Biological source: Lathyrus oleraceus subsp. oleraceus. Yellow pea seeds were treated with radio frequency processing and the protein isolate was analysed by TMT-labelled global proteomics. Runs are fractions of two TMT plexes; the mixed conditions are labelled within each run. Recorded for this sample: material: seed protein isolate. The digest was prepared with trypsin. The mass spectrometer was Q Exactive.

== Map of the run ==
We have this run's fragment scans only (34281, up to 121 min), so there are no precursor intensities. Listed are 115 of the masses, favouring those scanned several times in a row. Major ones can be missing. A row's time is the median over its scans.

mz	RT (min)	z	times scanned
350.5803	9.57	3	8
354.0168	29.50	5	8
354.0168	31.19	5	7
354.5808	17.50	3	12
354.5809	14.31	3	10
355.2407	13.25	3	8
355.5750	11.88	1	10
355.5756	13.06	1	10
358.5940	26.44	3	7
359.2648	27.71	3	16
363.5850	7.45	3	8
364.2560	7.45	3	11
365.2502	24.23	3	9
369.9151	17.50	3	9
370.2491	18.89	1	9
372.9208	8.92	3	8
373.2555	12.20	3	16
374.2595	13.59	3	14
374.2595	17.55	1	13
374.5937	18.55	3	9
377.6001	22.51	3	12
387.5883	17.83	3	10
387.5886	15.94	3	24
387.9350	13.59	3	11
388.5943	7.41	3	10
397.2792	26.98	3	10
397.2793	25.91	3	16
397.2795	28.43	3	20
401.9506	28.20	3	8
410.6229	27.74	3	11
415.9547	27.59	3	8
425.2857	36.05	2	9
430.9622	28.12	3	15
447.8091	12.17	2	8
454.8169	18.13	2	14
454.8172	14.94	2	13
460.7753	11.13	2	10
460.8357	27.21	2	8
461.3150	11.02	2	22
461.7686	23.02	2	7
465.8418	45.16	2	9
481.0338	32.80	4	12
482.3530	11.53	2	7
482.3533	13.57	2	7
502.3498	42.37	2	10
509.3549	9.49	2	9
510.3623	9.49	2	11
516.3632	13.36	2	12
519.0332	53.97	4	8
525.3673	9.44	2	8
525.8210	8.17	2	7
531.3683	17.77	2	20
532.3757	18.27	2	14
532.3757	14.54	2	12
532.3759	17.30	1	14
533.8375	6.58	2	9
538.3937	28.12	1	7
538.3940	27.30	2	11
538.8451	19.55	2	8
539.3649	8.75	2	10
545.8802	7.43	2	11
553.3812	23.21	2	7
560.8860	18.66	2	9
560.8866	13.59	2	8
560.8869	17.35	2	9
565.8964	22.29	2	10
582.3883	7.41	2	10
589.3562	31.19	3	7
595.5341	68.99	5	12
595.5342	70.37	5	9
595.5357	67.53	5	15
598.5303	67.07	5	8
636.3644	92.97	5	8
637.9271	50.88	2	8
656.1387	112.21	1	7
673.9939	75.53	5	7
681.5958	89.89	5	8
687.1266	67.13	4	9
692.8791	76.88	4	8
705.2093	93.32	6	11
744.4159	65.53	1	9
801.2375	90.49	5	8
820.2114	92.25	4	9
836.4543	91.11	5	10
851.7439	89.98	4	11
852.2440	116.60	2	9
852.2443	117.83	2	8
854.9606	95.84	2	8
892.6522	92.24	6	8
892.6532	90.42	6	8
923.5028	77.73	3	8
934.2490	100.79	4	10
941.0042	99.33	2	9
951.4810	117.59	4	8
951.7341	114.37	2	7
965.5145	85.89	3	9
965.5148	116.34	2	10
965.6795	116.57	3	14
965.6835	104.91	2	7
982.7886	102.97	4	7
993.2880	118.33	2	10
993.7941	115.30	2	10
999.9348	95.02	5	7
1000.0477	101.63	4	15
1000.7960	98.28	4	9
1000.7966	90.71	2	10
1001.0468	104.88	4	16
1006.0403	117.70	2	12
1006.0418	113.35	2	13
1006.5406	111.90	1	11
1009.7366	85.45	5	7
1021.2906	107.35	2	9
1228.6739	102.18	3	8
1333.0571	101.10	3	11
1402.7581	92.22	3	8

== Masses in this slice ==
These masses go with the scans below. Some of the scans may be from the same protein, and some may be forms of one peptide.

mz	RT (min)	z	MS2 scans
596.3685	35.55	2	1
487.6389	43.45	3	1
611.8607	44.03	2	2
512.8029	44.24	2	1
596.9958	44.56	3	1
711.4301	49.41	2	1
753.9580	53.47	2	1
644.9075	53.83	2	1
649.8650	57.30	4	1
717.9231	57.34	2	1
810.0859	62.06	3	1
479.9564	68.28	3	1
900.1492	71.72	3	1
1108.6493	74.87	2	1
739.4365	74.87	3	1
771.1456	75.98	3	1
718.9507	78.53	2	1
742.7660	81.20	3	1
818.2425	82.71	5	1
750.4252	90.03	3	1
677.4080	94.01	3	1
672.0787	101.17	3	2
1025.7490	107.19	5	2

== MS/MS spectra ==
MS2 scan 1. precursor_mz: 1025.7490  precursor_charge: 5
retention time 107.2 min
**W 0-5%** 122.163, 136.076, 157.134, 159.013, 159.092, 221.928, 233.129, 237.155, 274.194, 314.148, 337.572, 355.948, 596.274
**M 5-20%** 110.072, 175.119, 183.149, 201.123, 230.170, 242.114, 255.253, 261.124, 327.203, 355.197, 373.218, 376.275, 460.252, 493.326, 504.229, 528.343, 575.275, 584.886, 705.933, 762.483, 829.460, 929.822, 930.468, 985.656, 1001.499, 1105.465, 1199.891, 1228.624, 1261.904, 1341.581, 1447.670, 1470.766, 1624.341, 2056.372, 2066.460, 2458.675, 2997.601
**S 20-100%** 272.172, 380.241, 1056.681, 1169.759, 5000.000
Rank 1: unassigned

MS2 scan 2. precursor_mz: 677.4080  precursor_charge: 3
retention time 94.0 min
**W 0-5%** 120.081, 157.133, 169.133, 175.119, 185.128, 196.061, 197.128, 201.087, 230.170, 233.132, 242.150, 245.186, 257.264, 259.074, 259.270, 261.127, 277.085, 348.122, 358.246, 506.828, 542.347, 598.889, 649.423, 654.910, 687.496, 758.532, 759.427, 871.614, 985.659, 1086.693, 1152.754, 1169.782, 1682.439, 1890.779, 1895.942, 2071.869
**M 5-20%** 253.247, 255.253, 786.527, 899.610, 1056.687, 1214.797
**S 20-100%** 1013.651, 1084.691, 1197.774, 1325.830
Rank 1: (+229.16)-K(+229.16)GAALNAIQIAEM(+15.99)LL
Probability: 99%
Source protein: aspartate-semialdehyde dehydrogenase (KIW84_070154, A0A9D4VFF3)
Explained peaks:
mz,ion
157.133,int. AL-CO
185.128,int. AL
201.087,int. AE
230.170,intact tag
233.132,int. M(+15.99)L-CO
242.150,int. IQ
245.186,y2
259.074,int. EM(+15.99)-H2O
261.127,int. M(+15.99)L
277.085,int. EM(+15.99)
348.122,int. AEM(+15.99)
358.246,b3^2
654.910,b9-NH3^2
687.496,a3
758.532,a4
786.527,b4
871.614,a5
899.610,b5
985.659,a6
1013.651,b6
1056.687,a7
1084.691,b7
1169.782,a8
1197.774,b8
1325.830,b9

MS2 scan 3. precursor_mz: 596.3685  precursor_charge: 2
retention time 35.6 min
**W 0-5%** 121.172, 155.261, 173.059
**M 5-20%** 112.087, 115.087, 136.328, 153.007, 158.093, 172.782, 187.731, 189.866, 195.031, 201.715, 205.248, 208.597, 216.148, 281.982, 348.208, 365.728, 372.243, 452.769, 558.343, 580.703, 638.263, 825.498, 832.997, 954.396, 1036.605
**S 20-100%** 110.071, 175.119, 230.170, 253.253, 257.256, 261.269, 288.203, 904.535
Rank 1: (+229.16)-HGPLRNIR
Probability: 50%
Source protein: AD domain-containing protein (KIW84_043762, A0A9D4XG25), if the peptide is right
Explained peaks:
mz,ion
110.071,H immonium
112.087,R-NH3 immonium
158.093,y1-NH3
175.119,y1
230.170,intact tag
288.203,y2
452.769,b6^2
558.343,y4
825.498,y7
904.535,b6

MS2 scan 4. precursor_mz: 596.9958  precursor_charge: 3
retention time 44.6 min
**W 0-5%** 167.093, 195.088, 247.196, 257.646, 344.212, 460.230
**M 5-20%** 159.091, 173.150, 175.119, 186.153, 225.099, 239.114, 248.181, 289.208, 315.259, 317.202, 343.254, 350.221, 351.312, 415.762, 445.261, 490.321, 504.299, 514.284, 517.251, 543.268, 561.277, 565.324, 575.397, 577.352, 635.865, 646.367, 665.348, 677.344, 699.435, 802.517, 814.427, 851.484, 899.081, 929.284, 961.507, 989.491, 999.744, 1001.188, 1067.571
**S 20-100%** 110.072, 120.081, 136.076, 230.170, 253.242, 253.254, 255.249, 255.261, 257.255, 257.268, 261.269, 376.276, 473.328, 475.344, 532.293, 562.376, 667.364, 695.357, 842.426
Rank 1: (+229.16)-SQSYFFTHSVK(+229.16)
Probability: 99%
Source protein: ER membrane protein complex subunit 1 (KIW84_050750, A0A9D4WM46)
Explained peaks:
mz,ion
110.072,H immonium
120.081,F immonium
136.076,Y immonium
230.170,intact tag
289.208,a1
317.202,b1
350.221,y4^2
376.276,y1
445.261,b2
475.344,y2
504.299,a3
514.284,b3-H2O
532.293,b3
562.376,y3
667.364,a4
677.344,b4-H2O
695.357,b4
699.435,y4
814.427,a5
842.426,b5
989.491,b6

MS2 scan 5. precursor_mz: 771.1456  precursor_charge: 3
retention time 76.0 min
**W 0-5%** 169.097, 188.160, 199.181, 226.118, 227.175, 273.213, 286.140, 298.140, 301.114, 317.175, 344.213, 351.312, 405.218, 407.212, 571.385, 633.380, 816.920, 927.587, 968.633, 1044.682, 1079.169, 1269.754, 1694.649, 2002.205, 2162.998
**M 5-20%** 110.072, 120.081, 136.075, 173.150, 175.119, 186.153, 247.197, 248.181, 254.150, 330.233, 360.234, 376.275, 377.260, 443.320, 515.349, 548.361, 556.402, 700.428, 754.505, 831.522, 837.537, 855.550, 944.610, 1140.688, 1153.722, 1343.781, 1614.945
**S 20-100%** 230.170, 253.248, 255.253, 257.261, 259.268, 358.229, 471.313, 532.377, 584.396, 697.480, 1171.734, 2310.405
Rank 1: (+229.16)-QLLIGTIGDQVLALDK(+229.16)R
Probability: 99%
Source protein: ER membrane protein complex subunit 1 (KIW84_050750, A0A9D4WM46)
Explained peaks:
mz,ion
175.119,y1
199.181,int. LL-CO
227.175,int. LL
230.170,intact tag
286.140,int. IGD
301.114,int. GDQ
330.233,a1
358.229,b1
443.320,a2
471.313,b2
515.349,y2-NH3
532.377,y2
556.402,a3
584.396,b3
697.480,b4
754.505,b5
831.522,y5
837.537,b6-H2O
855.550,b6
927.587,y6-NH3
944.610,y6
968.633,b7
1140.688,b9
1153.722,y8-H2O
1171.734,y8
1343.781,y10
1614.945,y13

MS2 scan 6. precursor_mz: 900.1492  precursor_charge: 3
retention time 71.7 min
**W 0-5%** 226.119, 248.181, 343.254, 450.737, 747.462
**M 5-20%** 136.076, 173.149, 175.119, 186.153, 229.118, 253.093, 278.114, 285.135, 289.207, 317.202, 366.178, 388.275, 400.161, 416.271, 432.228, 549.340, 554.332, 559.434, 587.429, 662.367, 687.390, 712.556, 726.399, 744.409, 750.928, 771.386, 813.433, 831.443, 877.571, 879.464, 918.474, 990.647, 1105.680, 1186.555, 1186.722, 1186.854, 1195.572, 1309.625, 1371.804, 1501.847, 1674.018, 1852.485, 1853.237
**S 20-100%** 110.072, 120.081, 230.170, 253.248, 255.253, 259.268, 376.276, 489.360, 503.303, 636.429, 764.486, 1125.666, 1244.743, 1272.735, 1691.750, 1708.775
Rank 1: (+229.16)-SVSPSGSSYNNFHDLIQFIK(+229.16)
Probability: 99%
Source protein: Glycosyltransferase (KIW84_022956, A0A9D5BAL8)
Explained peaks:
mz,ion
110.072,H immonium
120.081,F immonium
136.076,Y immonium
229.118,int. DL
230.170,intact tag
253.093,int. HD
278.114,int. YN
285.135,int. FH
289.207,a1
317.202,b1
366.178,int. HDL
376.276,y1
388.275,a2
400.161,int. FHD
416.271,b2
489.360,y2
503.303,b3
636.429,y3
687.390,b5
726.399,b6-H2O
744.409,b6
747.462,y4-NH3
764.486,y4
813.433,b7-H2O
831.443,b7
877.571,y5
918.474,b8
990.647,y6
1105.680,y7
1195.572,b10
1309.625,b11
1371.804,y9-H2O
1691.750,b14-NH3
1708.775,b14

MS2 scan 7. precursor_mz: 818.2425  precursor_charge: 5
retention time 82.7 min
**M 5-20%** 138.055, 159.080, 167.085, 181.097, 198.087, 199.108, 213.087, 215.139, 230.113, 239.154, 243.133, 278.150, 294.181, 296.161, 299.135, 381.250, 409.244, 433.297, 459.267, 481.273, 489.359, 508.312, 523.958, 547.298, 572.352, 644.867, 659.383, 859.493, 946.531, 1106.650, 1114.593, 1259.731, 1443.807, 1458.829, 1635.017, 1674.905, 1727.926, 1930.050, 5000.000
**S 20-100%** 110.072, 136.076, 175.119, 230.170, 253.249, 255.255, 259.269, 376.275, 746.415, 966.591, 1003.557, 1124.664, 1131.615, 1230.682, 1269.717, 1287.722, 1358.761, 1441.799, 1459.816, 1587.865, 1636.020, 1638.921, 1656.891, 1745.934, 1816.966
Rank 1: (+229.16)-RPAILADGTYATQSAALETAMSPPTLVQGSLSSIGNLR
Probability: 99%
Source protein: Coatomer subunit beta (KIW84_076892, A0A9D4VXQ5)
Explained peaks:
mz,ion
136.076,Y immonium
175.119,y1
181.097,int. PT-H2O
199.108,int. PT
215.139,int. TL
230.113,int. TQ
230.170,intact tag
243.133,int. LE
278.150,int. PPT-H2O
296.161,int. PPT
409.244,int. PPTL
459.267,y4
508.312,int. PPTLV
572.352,y5
659.383,y6
746.415,y7
859.493,y8
946.531,y9
966.591,b7
1003.557,y10
1106.650,b9-H2O
1114.593,y11-NH3
1124.664,b9
1131.615,y11
1230.682,y12
1259.731,a10
1269.717,b10-H2O
1287.722,b10
1358.761,b11
1441.799,b12-H2O
1459.816,b12
1587.865,b13
1638.921,y16
1656.891,b14-H2O
1674.905,b14
1727.926,b15-H2O
1745.934,b15
1816.966,b16
1930.050,b17

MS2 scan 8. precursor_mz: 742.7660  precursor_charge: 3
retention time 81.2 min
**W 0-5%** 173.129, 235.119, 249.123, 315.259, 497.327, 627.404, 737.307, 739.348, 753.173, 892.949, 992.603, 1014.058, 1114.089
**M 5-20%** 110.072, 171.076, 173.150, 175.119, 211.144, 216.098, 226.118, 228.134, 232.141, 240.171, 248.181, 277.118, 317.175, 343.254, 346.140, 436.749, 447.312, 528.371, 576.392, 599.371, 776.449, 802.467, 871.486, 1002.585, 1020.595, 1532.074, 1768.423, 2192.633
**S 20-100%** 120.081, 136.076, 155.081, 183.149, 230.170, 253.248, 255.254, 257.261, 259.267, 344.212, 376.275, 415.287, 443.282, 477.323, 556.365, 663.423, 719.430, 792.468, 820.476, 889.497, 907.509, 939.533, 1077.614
Rank 1: (+229.16)-NVIYTSIGPIFESVTK(+229.16)
Probability: 99%
Source protein: Uncharacterized protein (KIW84_061269, A0A9D4W525)
Explained peaks:
mz,ion
120.081,F immonium
136.076,Y immonium
155.081,int. GP
183.149,int. PI-CO
211.144,int. PI
230.170,intact tag
249.123,int. FE-CO
277.118,int. FE
344.212,b1
376.275,y1
415.287,a2
443.282,b2
477.323,y2
528.371,a3
556.365,b3
576.392,y3
663.423,y4
719.430,b4
792.468,y5
802.467,b5-H2O
820.476,b5
889.497,b6-H2O
907.509,b6
939.533,y6
992.603,a7
1002.585,b7-H2O
1020.595,b7
1077.614,b8

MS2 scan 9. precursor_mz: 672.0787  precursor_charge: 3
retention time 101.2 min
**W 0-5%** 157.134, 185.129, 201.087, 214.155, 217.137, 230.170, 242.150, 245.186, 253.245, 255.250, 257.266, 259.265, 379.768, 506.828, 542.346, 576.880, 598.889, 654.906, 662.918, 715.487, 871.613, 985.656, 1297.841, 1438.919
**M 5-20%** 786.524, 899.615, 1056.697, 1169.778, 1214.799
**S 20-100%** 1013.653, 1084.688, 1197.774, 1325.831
Relative to scan 2, the neutral mass is about 15.99 Da lighter. Recurring here: scan 2's b4, b5, b6, b7, b8, b9 and y2.
Rank 1: (+229.16)-K(+229.16)GAALNAIQIAEMLL
Probability: 99%
Source protein: aspartate-semialdehyde dehydrogenase (KIW84_070154, A0A9D4VFF3)
Explained peaks:
mz,ion
157.134,int. AL-CO
185.129,int. AL
201.087,int. AE
214.155,int. IQ-CO
230.170,intact tag
242.150,int. IQ
245.186,y2
654.906,b9-NH3^2
715.487,b3
786.524,b4
871.613,a5
899.615,b5
985.656,a6
1013.653,b6
1056.697,a7
1084.688,b7
1169.778,a8
1197.774,b8
1297.841,a9
1325.831,b9
1438.919,b10

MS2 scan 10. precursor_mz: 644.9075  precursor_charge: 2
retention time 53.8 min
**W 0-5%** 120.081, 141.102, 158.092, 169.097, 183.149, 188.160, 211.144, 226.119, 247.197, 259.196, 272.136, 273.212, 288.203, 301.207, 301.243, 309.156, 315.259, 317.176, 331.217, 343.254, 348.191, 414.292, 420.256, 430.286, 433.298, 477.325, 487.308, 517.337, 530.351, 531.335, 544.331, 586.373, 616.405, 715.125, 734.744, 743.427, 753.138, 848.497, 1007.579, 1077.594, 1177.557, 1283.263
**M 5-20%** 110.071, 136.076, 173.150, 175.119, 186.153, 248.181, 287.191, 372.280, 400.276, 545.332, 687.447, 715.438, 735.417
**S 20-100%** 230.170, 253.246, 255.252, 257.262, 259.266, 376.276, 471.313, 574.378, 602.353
Rank 1: (+229.16)-GIAMIPTK(+229.16)
Probability: 99%
Source protein: xanthine dehydrogenase (KIW84_057904, A0A9D4X7D8)
Explained peaks:
mz,ion
230.170,intact tag
259.196,a1
287.191,b1
372.280,a2
376.276,y1
400.276,b2
471.313,b3
477.325,y2
574.378,y3
602.353,b4
687.447,a5
715.438,b5

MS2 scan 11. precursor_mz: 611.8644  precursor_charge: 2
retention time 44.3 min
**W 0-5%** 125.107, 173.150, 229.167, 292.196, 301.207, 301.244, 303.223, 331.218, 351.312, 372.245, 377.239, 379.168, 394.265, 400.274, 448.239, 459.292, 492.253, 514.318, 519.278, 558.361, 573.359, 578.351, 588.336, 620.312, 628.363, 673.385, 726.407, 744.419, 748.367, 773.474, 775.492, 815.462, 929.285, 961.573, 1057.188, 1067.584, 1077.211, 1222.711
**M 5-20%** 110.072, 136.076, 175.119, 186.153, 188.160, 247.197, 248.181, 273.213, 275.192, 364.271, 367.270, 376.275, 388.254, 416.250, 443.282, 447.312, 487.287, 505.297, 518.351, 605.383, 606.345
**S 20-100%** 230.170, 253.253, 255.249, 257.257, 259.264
Rank 1: unknown

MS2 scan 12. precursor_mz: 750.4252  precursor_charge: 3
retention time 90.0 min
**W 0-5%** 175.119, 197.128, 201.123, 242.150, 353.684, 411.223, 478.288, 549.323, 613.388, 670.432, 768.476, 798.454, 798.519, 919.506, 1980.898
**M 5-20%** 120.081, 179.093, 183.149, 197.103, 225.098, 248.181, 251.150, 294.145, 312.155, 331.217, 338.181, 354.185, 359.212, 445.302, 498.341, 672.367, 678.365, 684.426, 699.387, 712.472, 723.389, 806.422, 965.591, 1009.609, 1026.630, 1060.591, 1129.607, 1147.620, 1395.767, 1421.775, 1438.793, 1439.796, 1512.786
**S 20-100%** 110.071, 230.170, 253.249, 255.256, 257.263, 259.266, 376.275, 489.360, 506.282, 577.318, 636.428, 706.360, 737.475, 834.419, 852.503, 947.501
Rank 1: (+229.16)-EFAEQLLSHLDTFLK(+229.16)
Probability: 99%
Source protein: glutathione transferase (GST, Q76KW1)
Explained peaks:
mz,ion
110.071,H immonium
120.081,F immonium
197.103,int. SH-CO
201.123,int. LS
225.098,int. SH
230.170,intact tag
242.150,int. QL
251.150,int. HL
331.217,a1
338.181,int. LSH
359.212,b1
376.275,y1
478.288,a2
489.360,y2
506.282,b2
549.323,a3
577.318,b3
636.428,y3
678.365,a4
699.387,b10^2
706.360,b4
737.475,y4
806.422,a5
834.419,b5
852.503,y5
919.506,a6
947.501,b6
965.591,y6
1060.591,b7
1129.607,b8-H2O
1147.620,b8
1512.786,b11

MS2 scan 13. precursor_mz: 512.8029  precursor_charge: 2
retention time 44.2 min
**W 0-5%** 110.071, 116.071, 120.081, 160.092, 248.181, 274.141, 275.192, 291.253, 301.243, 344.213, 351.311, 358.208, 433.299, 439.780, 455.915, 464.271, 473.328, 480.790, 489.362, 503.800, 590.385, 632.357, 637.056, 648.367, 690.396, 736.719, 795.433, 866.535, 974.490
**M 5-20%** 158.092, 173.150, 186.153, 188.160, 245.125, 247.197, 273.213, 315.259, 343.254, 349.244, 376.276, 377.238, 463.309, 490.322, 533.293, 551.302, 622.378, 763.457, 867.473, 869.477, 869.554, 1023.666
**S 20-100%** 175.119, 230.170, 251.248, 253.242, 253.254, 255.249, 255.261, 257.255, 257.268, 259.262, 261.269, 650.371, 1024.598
Rank 1: (+229.16)-FSSVLSR
Probability: 85%
Source protein: Glycosyltransferase (KIW84_030135, A0A9D4XNS6)
Explained peaks:
mz,ion
120.081,F immonium
158.092,y1-NH3
175.119,y1
230.170,intact tag
245.125,y2-NH3
349.244,a1
358.208,y3-NH3
377.238,b1
464.271,b2
503.800,p-H2O^2
533.293,b3-H2O
551.302,b3
622.378,a4
632.357,b4-H2O
648.367,y6
650.371,b4
763.457,b5
1024.598,p

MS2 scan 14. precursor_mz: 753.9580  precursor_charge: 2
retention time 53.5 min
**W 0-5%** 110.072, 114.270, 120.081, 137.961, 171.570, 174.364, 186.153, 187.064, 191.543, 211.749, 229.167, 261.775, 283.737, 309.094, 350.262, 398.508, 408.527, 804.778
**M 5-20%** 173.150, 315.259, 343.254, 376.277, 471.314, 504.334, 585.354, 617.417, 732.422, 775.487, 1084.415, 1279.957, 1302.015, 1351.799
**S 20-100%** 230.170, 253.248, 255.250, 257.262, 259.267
Rank 1: (+229.16)-LQNFGTLQK(+229.16)
Probability: 99%
Source protein: Acyl-CoA-binding domain-containing protein 4 (KIW84_030525, A0A9D4XQN8)
Explained peaks:
mz,ion
120.081,F immonium
230.170,intact tag
315.259,a1
343.254,b1
376.277,y1
471.314,b2
504.334,y2
585.354,b3
617.417,y3
732.422,b4
775.487,y5

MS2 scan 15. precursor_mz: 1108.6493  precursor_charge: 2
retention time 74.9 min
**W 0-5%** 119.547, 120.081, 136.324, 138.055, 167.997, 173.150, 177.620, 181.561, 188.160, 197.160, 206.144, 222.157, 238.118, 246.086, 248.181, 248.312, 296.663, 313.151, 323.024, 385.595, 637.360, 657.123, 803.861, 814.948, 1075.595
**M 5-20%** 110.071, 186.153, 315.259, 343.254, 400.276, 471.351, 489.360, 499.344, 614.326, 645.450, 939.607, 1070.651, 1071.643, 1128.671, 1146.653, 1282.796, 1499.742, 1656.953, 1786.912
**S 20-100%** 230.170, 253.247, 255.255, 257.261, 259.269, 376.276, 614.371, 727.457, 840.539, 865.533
Rank 1: (+229.16)-LGVDILVMGSHGYGVIK(+229.16)
Probability: 99%
Source protein: UspA domain-containing protein (KIW84_064127, A0A9D4WD51)
Explained peaks:
mz,ion
110.071,H immonium
230.170,intact tag
315.259,a1
343.254,b1
376.276,y1
400.276,b2
471.351,a3
489.360,y2
499.344,b3
614.371,b4
645.450,y4
727.457,b5
840.539,b6
865.533,y6
939.607,b7
1070.651,b8
1146.653,y9

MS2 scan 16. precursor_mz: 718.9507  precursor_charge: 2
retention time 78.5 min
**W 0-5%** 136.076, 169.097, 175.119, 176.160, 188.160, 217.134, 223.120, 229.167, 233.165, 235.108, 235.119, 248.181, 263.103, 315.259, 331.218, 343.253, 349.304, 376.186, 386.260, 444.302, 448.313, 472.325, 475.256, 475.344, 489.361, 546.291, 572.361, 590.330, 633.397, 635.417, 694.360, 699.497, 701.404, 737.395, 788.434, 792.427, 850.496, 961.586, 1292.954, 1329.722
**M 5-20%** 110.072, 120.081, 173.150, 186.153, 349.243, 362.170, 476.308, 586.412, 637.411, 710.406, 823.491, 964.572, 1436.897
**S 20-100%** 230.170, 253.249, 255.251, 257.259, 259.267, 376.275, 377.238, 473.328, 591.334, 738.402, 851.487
Rank 1: (+229.16)-FVDFIIPK(+229.16)
Probability: 99%
Source protein: HVA22-like protein (KIW84_051737, A0A9D4WKT4)
Explained peaks:
mz,ion
120.081,F immonium
230.170,intact tag
235.108,int. DF-CO
263.103,int. DF
349.243,a1
362.170,int. VDF
376.186,int. DFI
376.275,y1
377.238,b1
448.313,a2
473.328,y2
475.256,int. VDFI
476.308,b2
586.412,y3
591.334,b3
699.497,y4
710.406,a4
738.402,b4
823.491,a5
851.487,b5
961.586,y6
964.572,b6
1436.897,p

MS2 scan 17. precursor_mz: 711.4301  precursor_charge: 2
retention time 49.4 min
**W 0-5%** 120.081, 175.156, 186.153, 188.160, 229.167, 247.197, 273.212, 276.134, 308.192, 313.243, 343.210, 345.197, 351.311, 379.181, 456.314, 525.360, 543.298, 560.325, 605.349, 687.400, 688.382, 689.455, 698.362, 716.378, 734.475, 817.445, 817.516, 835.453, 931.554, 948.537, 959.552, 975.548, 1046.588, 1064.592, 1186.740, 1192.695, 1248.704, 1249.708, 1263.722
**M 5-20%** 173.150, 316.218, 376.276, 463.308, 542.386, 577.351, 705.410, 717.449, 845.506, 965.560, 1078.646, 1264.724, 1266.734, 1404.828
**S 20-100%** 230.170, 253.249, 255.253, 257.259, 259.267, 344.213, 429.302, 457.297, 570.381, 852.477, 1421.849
Rank 1: (+229.16)-NLIFQNSK(+229.16)
Probability: 99%
Source protein: UspA domain-containing protein (KIW84_064127, A0A9D4WD51)
Explained peaks:
mz,ion
120.081,F immonium
230.170,intact tag
276.134,int. FQ
316.218,a1
344.213,b1
376.276,y1
429.302,a2
457.297,b2
463.308,y2
542.386,a3
560.325,y3-NH3
570.381,b3
577.351,y3
687.400,y4-H2O
688.382,y4-NH3
689.455,a4
705.410,y4
717.449,b4
817.516,a5
835.453,y5-NH3
845.506,b5
852.477,y5
931.554,a6
948.537,y6-NH3
959.552,b6
965.560,y6
1046.588,b7
1078.646,y7
1421.849,p

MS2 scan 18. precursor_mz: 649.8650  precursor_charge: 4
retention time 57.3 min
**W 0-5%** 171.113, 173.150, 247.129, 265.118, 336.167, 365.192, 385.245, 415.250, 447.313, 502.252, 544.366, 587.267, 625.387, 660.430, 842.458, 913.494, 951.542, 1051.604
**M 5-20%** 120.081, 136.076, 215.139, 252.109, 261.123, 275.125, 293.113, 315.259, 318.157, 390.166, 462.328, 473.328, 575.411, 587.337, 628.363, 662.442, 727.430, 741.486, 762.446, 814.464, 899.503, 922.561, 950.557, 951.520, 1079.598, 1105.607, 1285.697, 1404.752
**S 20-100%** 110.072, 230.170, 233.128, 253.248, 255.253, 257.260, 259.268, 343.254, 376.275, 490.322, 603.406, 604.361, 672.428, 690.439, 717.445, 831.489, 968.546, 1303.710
Rank 1: (+229.16)-LFLSPYELTPTHHNINNK(+229.16)
Probability: 99%
Source protein: Vacuolar protein sorting-associated protein 26A (KIW84_045968, A0A9D5ASI5)
Explained peaks:
mz,ion
110.072,H immonium
120.081,F immonium
136.076,Y immonium
215.139,int. LT
230.170,intact tag
233.128,int. PY-CO
247.129,int. HH-CO
252.109,int. HN
261.123,int. PY
265.118,int. YE-CO
275.125,int. HH
293.113,int. YE
315.259,a1
318.157,int. PTH-H2O
336.167,int. PTH
343.254,b1
365.192,int. HNI
376.275,y1
390.166,int. PYE
462.328,a2
490.322,b2
502.252,int. HHNI
575.411,a3
587.267,int. PTHHN
587.337,y3-NH3
603.406,b3
604.361,y3
662.442,a4
672.428,b4-H2O
690.439,b4
717.445,y4
814.464,y5-NH3
831.489,y5
922.561,a6
950.557,b6
951.520,y6-NH3
968.546,y6
1051.604,a7
1079.598,b7
1105.607,y7
1285.697,y9-H2O
1303.710,y9
1404.752,y10

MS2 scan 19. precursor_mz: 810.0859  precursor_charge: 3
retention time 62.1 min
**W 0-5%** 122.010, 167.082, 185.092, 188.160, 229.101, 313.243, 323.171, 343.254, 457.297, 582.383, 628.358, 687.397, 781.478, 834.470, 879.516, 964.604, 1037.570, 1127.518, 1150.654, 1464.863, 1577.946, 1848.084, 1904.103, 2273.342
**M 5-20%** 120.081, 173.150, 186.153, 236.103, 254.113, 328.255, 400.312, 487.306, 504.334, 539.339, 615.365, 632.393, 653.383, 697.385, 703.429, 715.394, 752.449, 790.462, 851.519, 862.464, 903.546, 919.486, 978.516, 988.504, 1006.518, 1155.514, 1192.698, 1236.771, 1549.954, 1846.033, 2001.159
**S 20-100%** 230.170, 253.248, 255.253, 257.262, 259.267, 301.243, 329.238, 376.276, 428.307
Rank 1: [+229.1629]-INNGSFGSC[+45.9877]PSSVISAQQK[+229.1629]
Probability: 90%
Source protein: L-cysteine desulfhydrase (KIW84_030719, A0A9D4XTW1)
Explained peaks:
mz,ion
120.081,F immonium
230.170,intact tag
343.254,b1
376.276,y1
457.297,b2
487.306,y2-NH3
504.334,y2
615.365,y3-NH3
628.358,b4
632.393,y3
687.397,a5
697.385,b5-H2O
703.429,y4
715.394,b5
790.462,y5
834.470,a6
862.464,b6
903.546,y6
919.486,b7
978.516,a8
988.504,b8-H2O
1006.518,b8
1127.518,a9
1155.514,b9
Probable second peptide in the scan: (+229.16)-VVPGPAEK(+229.16)PMIVVNYK(+229.16) (3+, m/z 810.16): b2 428.307, y2 539.339, b4 582.383, y3 653.383, y4 752.449, y5 851.519, b7 879.516, y6 964.604, y8 1192.698, b8 1236.771, b10 1464.863, y9 1549.954, b11 1577.946, y13 1904.103, y14 2001.159

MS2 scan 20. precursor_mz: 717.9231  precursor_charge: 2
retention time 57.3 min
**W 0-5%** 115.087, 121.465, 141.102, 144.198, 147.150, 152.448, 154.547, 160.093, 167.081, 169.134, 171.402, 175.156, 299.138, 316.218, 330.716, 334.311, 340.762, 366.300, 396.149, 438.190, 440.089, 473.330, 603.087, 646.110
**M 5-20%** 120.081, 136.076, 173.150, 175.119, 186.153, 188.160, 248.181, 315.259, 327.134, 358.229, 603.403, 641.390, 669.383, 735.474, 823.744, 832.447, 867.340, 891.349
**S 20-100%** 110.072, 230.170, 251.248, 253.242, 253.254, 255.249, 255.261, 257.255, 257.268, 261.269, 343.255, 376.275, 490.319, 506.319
Rank 1: (+229.16)-IYYYINK(+229.16)
Probability: 80%
Source protein: EF-hand domain-containing protein (KIW84_063865, A0A9D4WA20), if the peptide is right
Explained peaks:
mz,ion
136.076,Y immonium
230.170,intact tag
315.259,a1
343.255,b1
376.275,y1
490.319,y2
506.319,b2
603.403,y3
641.390,a3
669.383,b3
832.447,b4

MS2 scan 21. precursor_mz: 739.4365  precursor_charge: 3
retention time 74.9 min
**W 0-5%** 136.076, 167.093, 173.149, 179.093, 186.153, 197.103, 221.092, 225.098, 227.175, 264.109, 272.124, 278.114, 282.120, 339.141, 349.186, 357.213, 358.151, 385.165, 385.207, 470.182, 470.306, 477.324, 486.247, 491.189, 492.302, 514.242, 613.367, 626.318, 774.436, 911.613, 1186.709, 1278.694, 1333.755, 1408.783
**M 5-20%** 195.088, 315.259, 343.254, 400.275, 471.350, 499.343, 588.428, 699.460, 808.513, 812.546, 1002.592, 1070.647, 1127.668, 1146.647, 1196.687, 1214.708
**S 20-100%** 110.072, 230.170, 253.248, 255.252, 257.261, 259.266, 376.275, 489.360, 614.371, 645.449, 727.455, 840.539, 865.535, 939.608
Same neutral mass as scan 15, in a different charge state and at about the same time. Recurring here: scan 15's b6, b7, b8, y1, y2, y4, y6 and y9.
Rank 1: (+229.16)-LGVDILVMGSHGYGVIK(+229.16)
Probability: 99%
Source protein: UspA domain-containing protein (KIW84_064127, A0A9D4WD51)
Explained peaks:
mz,ion
110.072,H immonium
136.076,Y immonium
167.093,int. HG-CO
195.088,int. HG
197.103,int. SH-CO
221.092,int. GY
225.098,int. SH
227.175,int. IL
230.170,intact tag
264.109,int. GSH-H2O
272.124,int. GVD
278.114,int. GYG
282.120,int. GSH
315.259,a1
339.141,int. GSHG
343.254,b1
358.151,int. HGY
376.275,y1
385.207,int. GVDI
400.275,b2
471.350,a3
489.360,y2
499.343,b3
588.428,y3
614.371,b4
645.449,y4
699.460,a5
727.455,b5
808.513,y5
812.546,a6
840.539,b6
865.535,y6
911.613,a7
939.608,b7
1002.592,y7
1070.647,b8
1127.668,b9
1146.647,y9
1186.709,a10
1196.687,b10-H2O
1214.708,b10
1333.755,b11-H2O
1408.783,b12

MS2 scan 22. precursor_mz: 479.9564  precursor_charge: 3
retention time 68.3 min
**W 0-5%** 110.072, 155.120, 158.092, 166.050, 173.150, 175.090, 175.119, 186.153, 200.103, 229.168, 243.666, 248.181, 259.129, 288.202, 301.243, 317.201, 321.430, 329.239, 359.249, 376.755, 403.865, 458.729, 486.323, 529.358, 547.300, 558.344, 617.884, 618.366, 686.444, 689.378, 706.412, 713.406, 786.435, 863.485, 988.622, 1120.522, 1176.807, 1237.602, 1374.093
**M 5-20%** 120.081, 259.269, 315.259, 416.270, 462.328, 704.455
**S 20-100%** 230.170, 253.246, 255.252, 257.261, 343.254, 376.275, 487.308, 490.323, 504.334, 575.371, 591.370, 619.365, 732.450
Rank 1: (+229.16)-LFEIMAQK(+229.16)
Probability: 99%
Source protein: Uridine 5'-monophosphate synthase (KIW84_056101, A0A9D4WYE7)
Explained peaks:
mz,ion
120.081,F immonium
200.103,int. AQ
230.170,intact tag
315.259,a1
343.254,b1
359.249,y1-NH3
376.275,y1
462.328,a2
486.323,y2-H2O
487.308,y2-NH3
490.323,b2
504.334,y2
558.344,y3-NH3
575.371,y3
591.370,a3
619.365,b3
689.378,y4-NH3
704.455,a4
706.412,y4
732.450,b4
863.485,b5

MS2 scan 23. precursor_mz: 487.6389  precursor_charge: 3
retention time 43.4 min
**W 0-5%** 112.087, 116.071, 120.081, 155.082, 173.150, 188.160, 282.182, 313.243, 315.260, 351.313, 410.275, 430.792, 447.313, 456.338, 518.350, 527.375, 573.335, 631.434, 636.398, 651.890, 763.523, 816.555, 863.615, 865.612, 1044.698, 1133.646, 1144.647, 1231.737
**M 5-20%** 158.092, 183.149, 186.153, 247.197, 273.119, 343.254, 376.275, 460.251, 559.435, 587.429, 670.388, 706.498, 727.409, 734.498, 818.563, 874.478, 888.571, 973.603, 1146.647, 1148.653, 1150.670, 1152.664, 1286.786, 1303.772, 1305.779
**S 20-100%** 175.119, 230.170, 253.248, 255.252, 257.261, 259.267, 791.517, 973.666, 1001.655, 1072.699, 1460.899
Rank 1: (+229.16)-K(+229.16)FGPIAVDR
Probability: 99%
Source protein: aspartate-semialdehyde dehydrogenase (KIW84_070154, A0A9D4VFF3)
Explained peaks:
mz,ion
112.087,R-NH3 immonium
120.081,F immonium
158.092,y1-NH3
175.119,y1
230.170,intact tag
273.119,y2-NH3
282.182,int. PIA
460.251,y4
559.435,a1
573.335,y5
587.429,b1
670.388,y6
706.498,a2
727.409,y7
734.498,b2
763.523,a3
791.517,b3
874.478,y8
888.571,b4
973.666,a5
1001.655,b5
1044.698,a6
1072.699,b6
1286.786,b8
1460.899,p

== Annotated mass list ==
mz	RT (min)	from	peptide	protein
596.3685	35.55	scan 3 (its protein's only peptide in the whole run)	(+229.16)-HGPLRNIR (only a guess)	AD domain-containing protein (A0A9D4XG25), if the peptide is right (rests on one peptide)
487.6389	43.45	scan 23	(+229.16)-K(+229.16)FGPIAVDR	aspartate-semialdehyde dehydrogenase (A0A9D4VFF3)
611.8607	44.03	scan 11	unassigned	-
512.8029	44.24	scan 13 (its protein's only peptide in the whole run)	(+229.16)-FSSVLSR	Glycosyltransferase (A0A9D4XNS6) (rests on one peptide)
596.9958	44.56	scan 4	(+229.16)-SQSYFFTHSVK(+229.16)	ER membrane protein complex subunit 1 (A0A9D4WM46)
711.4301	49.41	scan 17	(+229.16)-NLIFQNSK(+229.16)	UspA domain-containing protein (A0A9D4WD51)
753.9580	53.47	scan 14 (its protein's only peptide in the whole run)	(+229.16)-LQNFGTLQK(+229.16)	Acyl-CoA-binding domain-containing protein 4 (A0A9D4XQN8) (rests on one peptide)
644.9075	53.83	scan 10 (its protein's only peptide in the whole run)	(+229.16)-GIAMIPTK(+229.16)	xanthine dehydrogenase (A0A9D4X7D8) (rests on one peptide)
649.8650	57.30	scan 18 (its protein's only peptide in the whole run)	(+229.16)-LFLSPYELTPTHHNINNK(+229.16)	Vacuolar protein sorting-associated protein 26A (A0A9D5ASI5) (rests on one peptide)
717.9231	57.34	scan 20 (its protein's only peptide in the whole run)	(+229.16)-IYYYINK(+229.16) (uncertain)	EF-hand domain-containing protein (A0A9D4WA20), if the peptide is right (rests on one peptide)
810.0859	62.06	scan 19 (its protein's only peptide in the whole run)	[+229.1629]-INNGSFGSC[+45.9877]PSSVISAQQK[+229.1629]	L-cysteine desulfhydrase (A0A9D4XTW1) (rests on one peptide)
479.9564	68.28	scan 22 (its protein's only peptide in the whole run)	(+229.16)-LFEIMAQK(+229.16)	Uridine 5'-monophosphate synthase (A0A9D4WYE7) (rests on one peptide)
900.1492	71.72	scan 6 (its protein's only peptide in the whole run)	(+229.16)-SVSPSGSSYNNFHDLIQFIK(+229.16)	Glycosyltransferase (A0A9D5BAL8) (rests on one peptide)
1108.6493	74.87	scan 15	(+229.16)-LGVDILVMGSHGYGVIK(+229.16)	UspA domain-containing protein (A0A9D4WD51)
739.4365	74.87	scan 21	(+229.16)-LGVDILVMGSHGYGVIK(+229.16)	UspA domain-containing protein (A0A9D4WD51)
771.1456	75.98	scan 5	(+229.16)-QLLIGTIGDQVLALDK(+229.16)R	ER membrane protein complex subunit 1 (A0A9D4WM46)
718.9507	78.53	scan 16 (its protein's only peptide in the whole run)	(+229.16)-FVDFIIPK(+229.16)	HVA22-like protein (A0A9D4WKT4) (rests on one peptide)
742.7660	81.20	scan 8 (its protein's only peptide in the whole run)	(+229.16)-NVIYTSIGPIFESVTK(+229.16)	Uncharacterized protein (A0A9D4W525) (rests on one peptide)
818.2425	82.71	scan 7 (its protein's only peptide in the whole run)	(+229.16)-RPAILADGTYATQSAALETAMSPPTLVQGSLSSIGNLR	Coatomer subunit beta (A0A9D4VXQ5) (rests on one peptide)
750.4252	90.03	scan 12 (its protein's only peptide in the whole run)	(+229.16)-EFAEQLLSHLDTFLK(+229.16)	GST (rests on one peptide)
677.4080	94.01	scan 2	(+229.16)-K(+229.16)GAALNAIQIAEM(+15.99)LL	aspartate-semialdehyde dehydrogenase (A0A9D4VFF3)
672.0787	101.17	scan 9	(+229.16)-K(+229.16)GAALNAIQIAEMLL	aspartate-semialdehyde dehydrogenase (A0A9D4VFF3)
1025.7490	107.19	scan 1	unassigned	-

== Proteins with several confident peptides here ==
- Scans 2, 9 and 23: 2 peptides of aspartate-semialdehyde dehydrogenase (KIW84_070154, A0A9D4VFF3). These scans cover residues 117-125 and 363-377 of its 377 residues.
- Scans 4 and 5: 2 peptides of ER membrane protein complex subunit 1 (KIW84_050750, A0A9D4WM46). These scans cover residues 823-833 and 848-864 of its 981 residues.
- Scans 15, 17 and 21: 2 peptides of UspA domain-containing protein (KIW84_064127, A0A9D4WD51). These scans cover residues 31-38 and 116-132 of its 165 residues.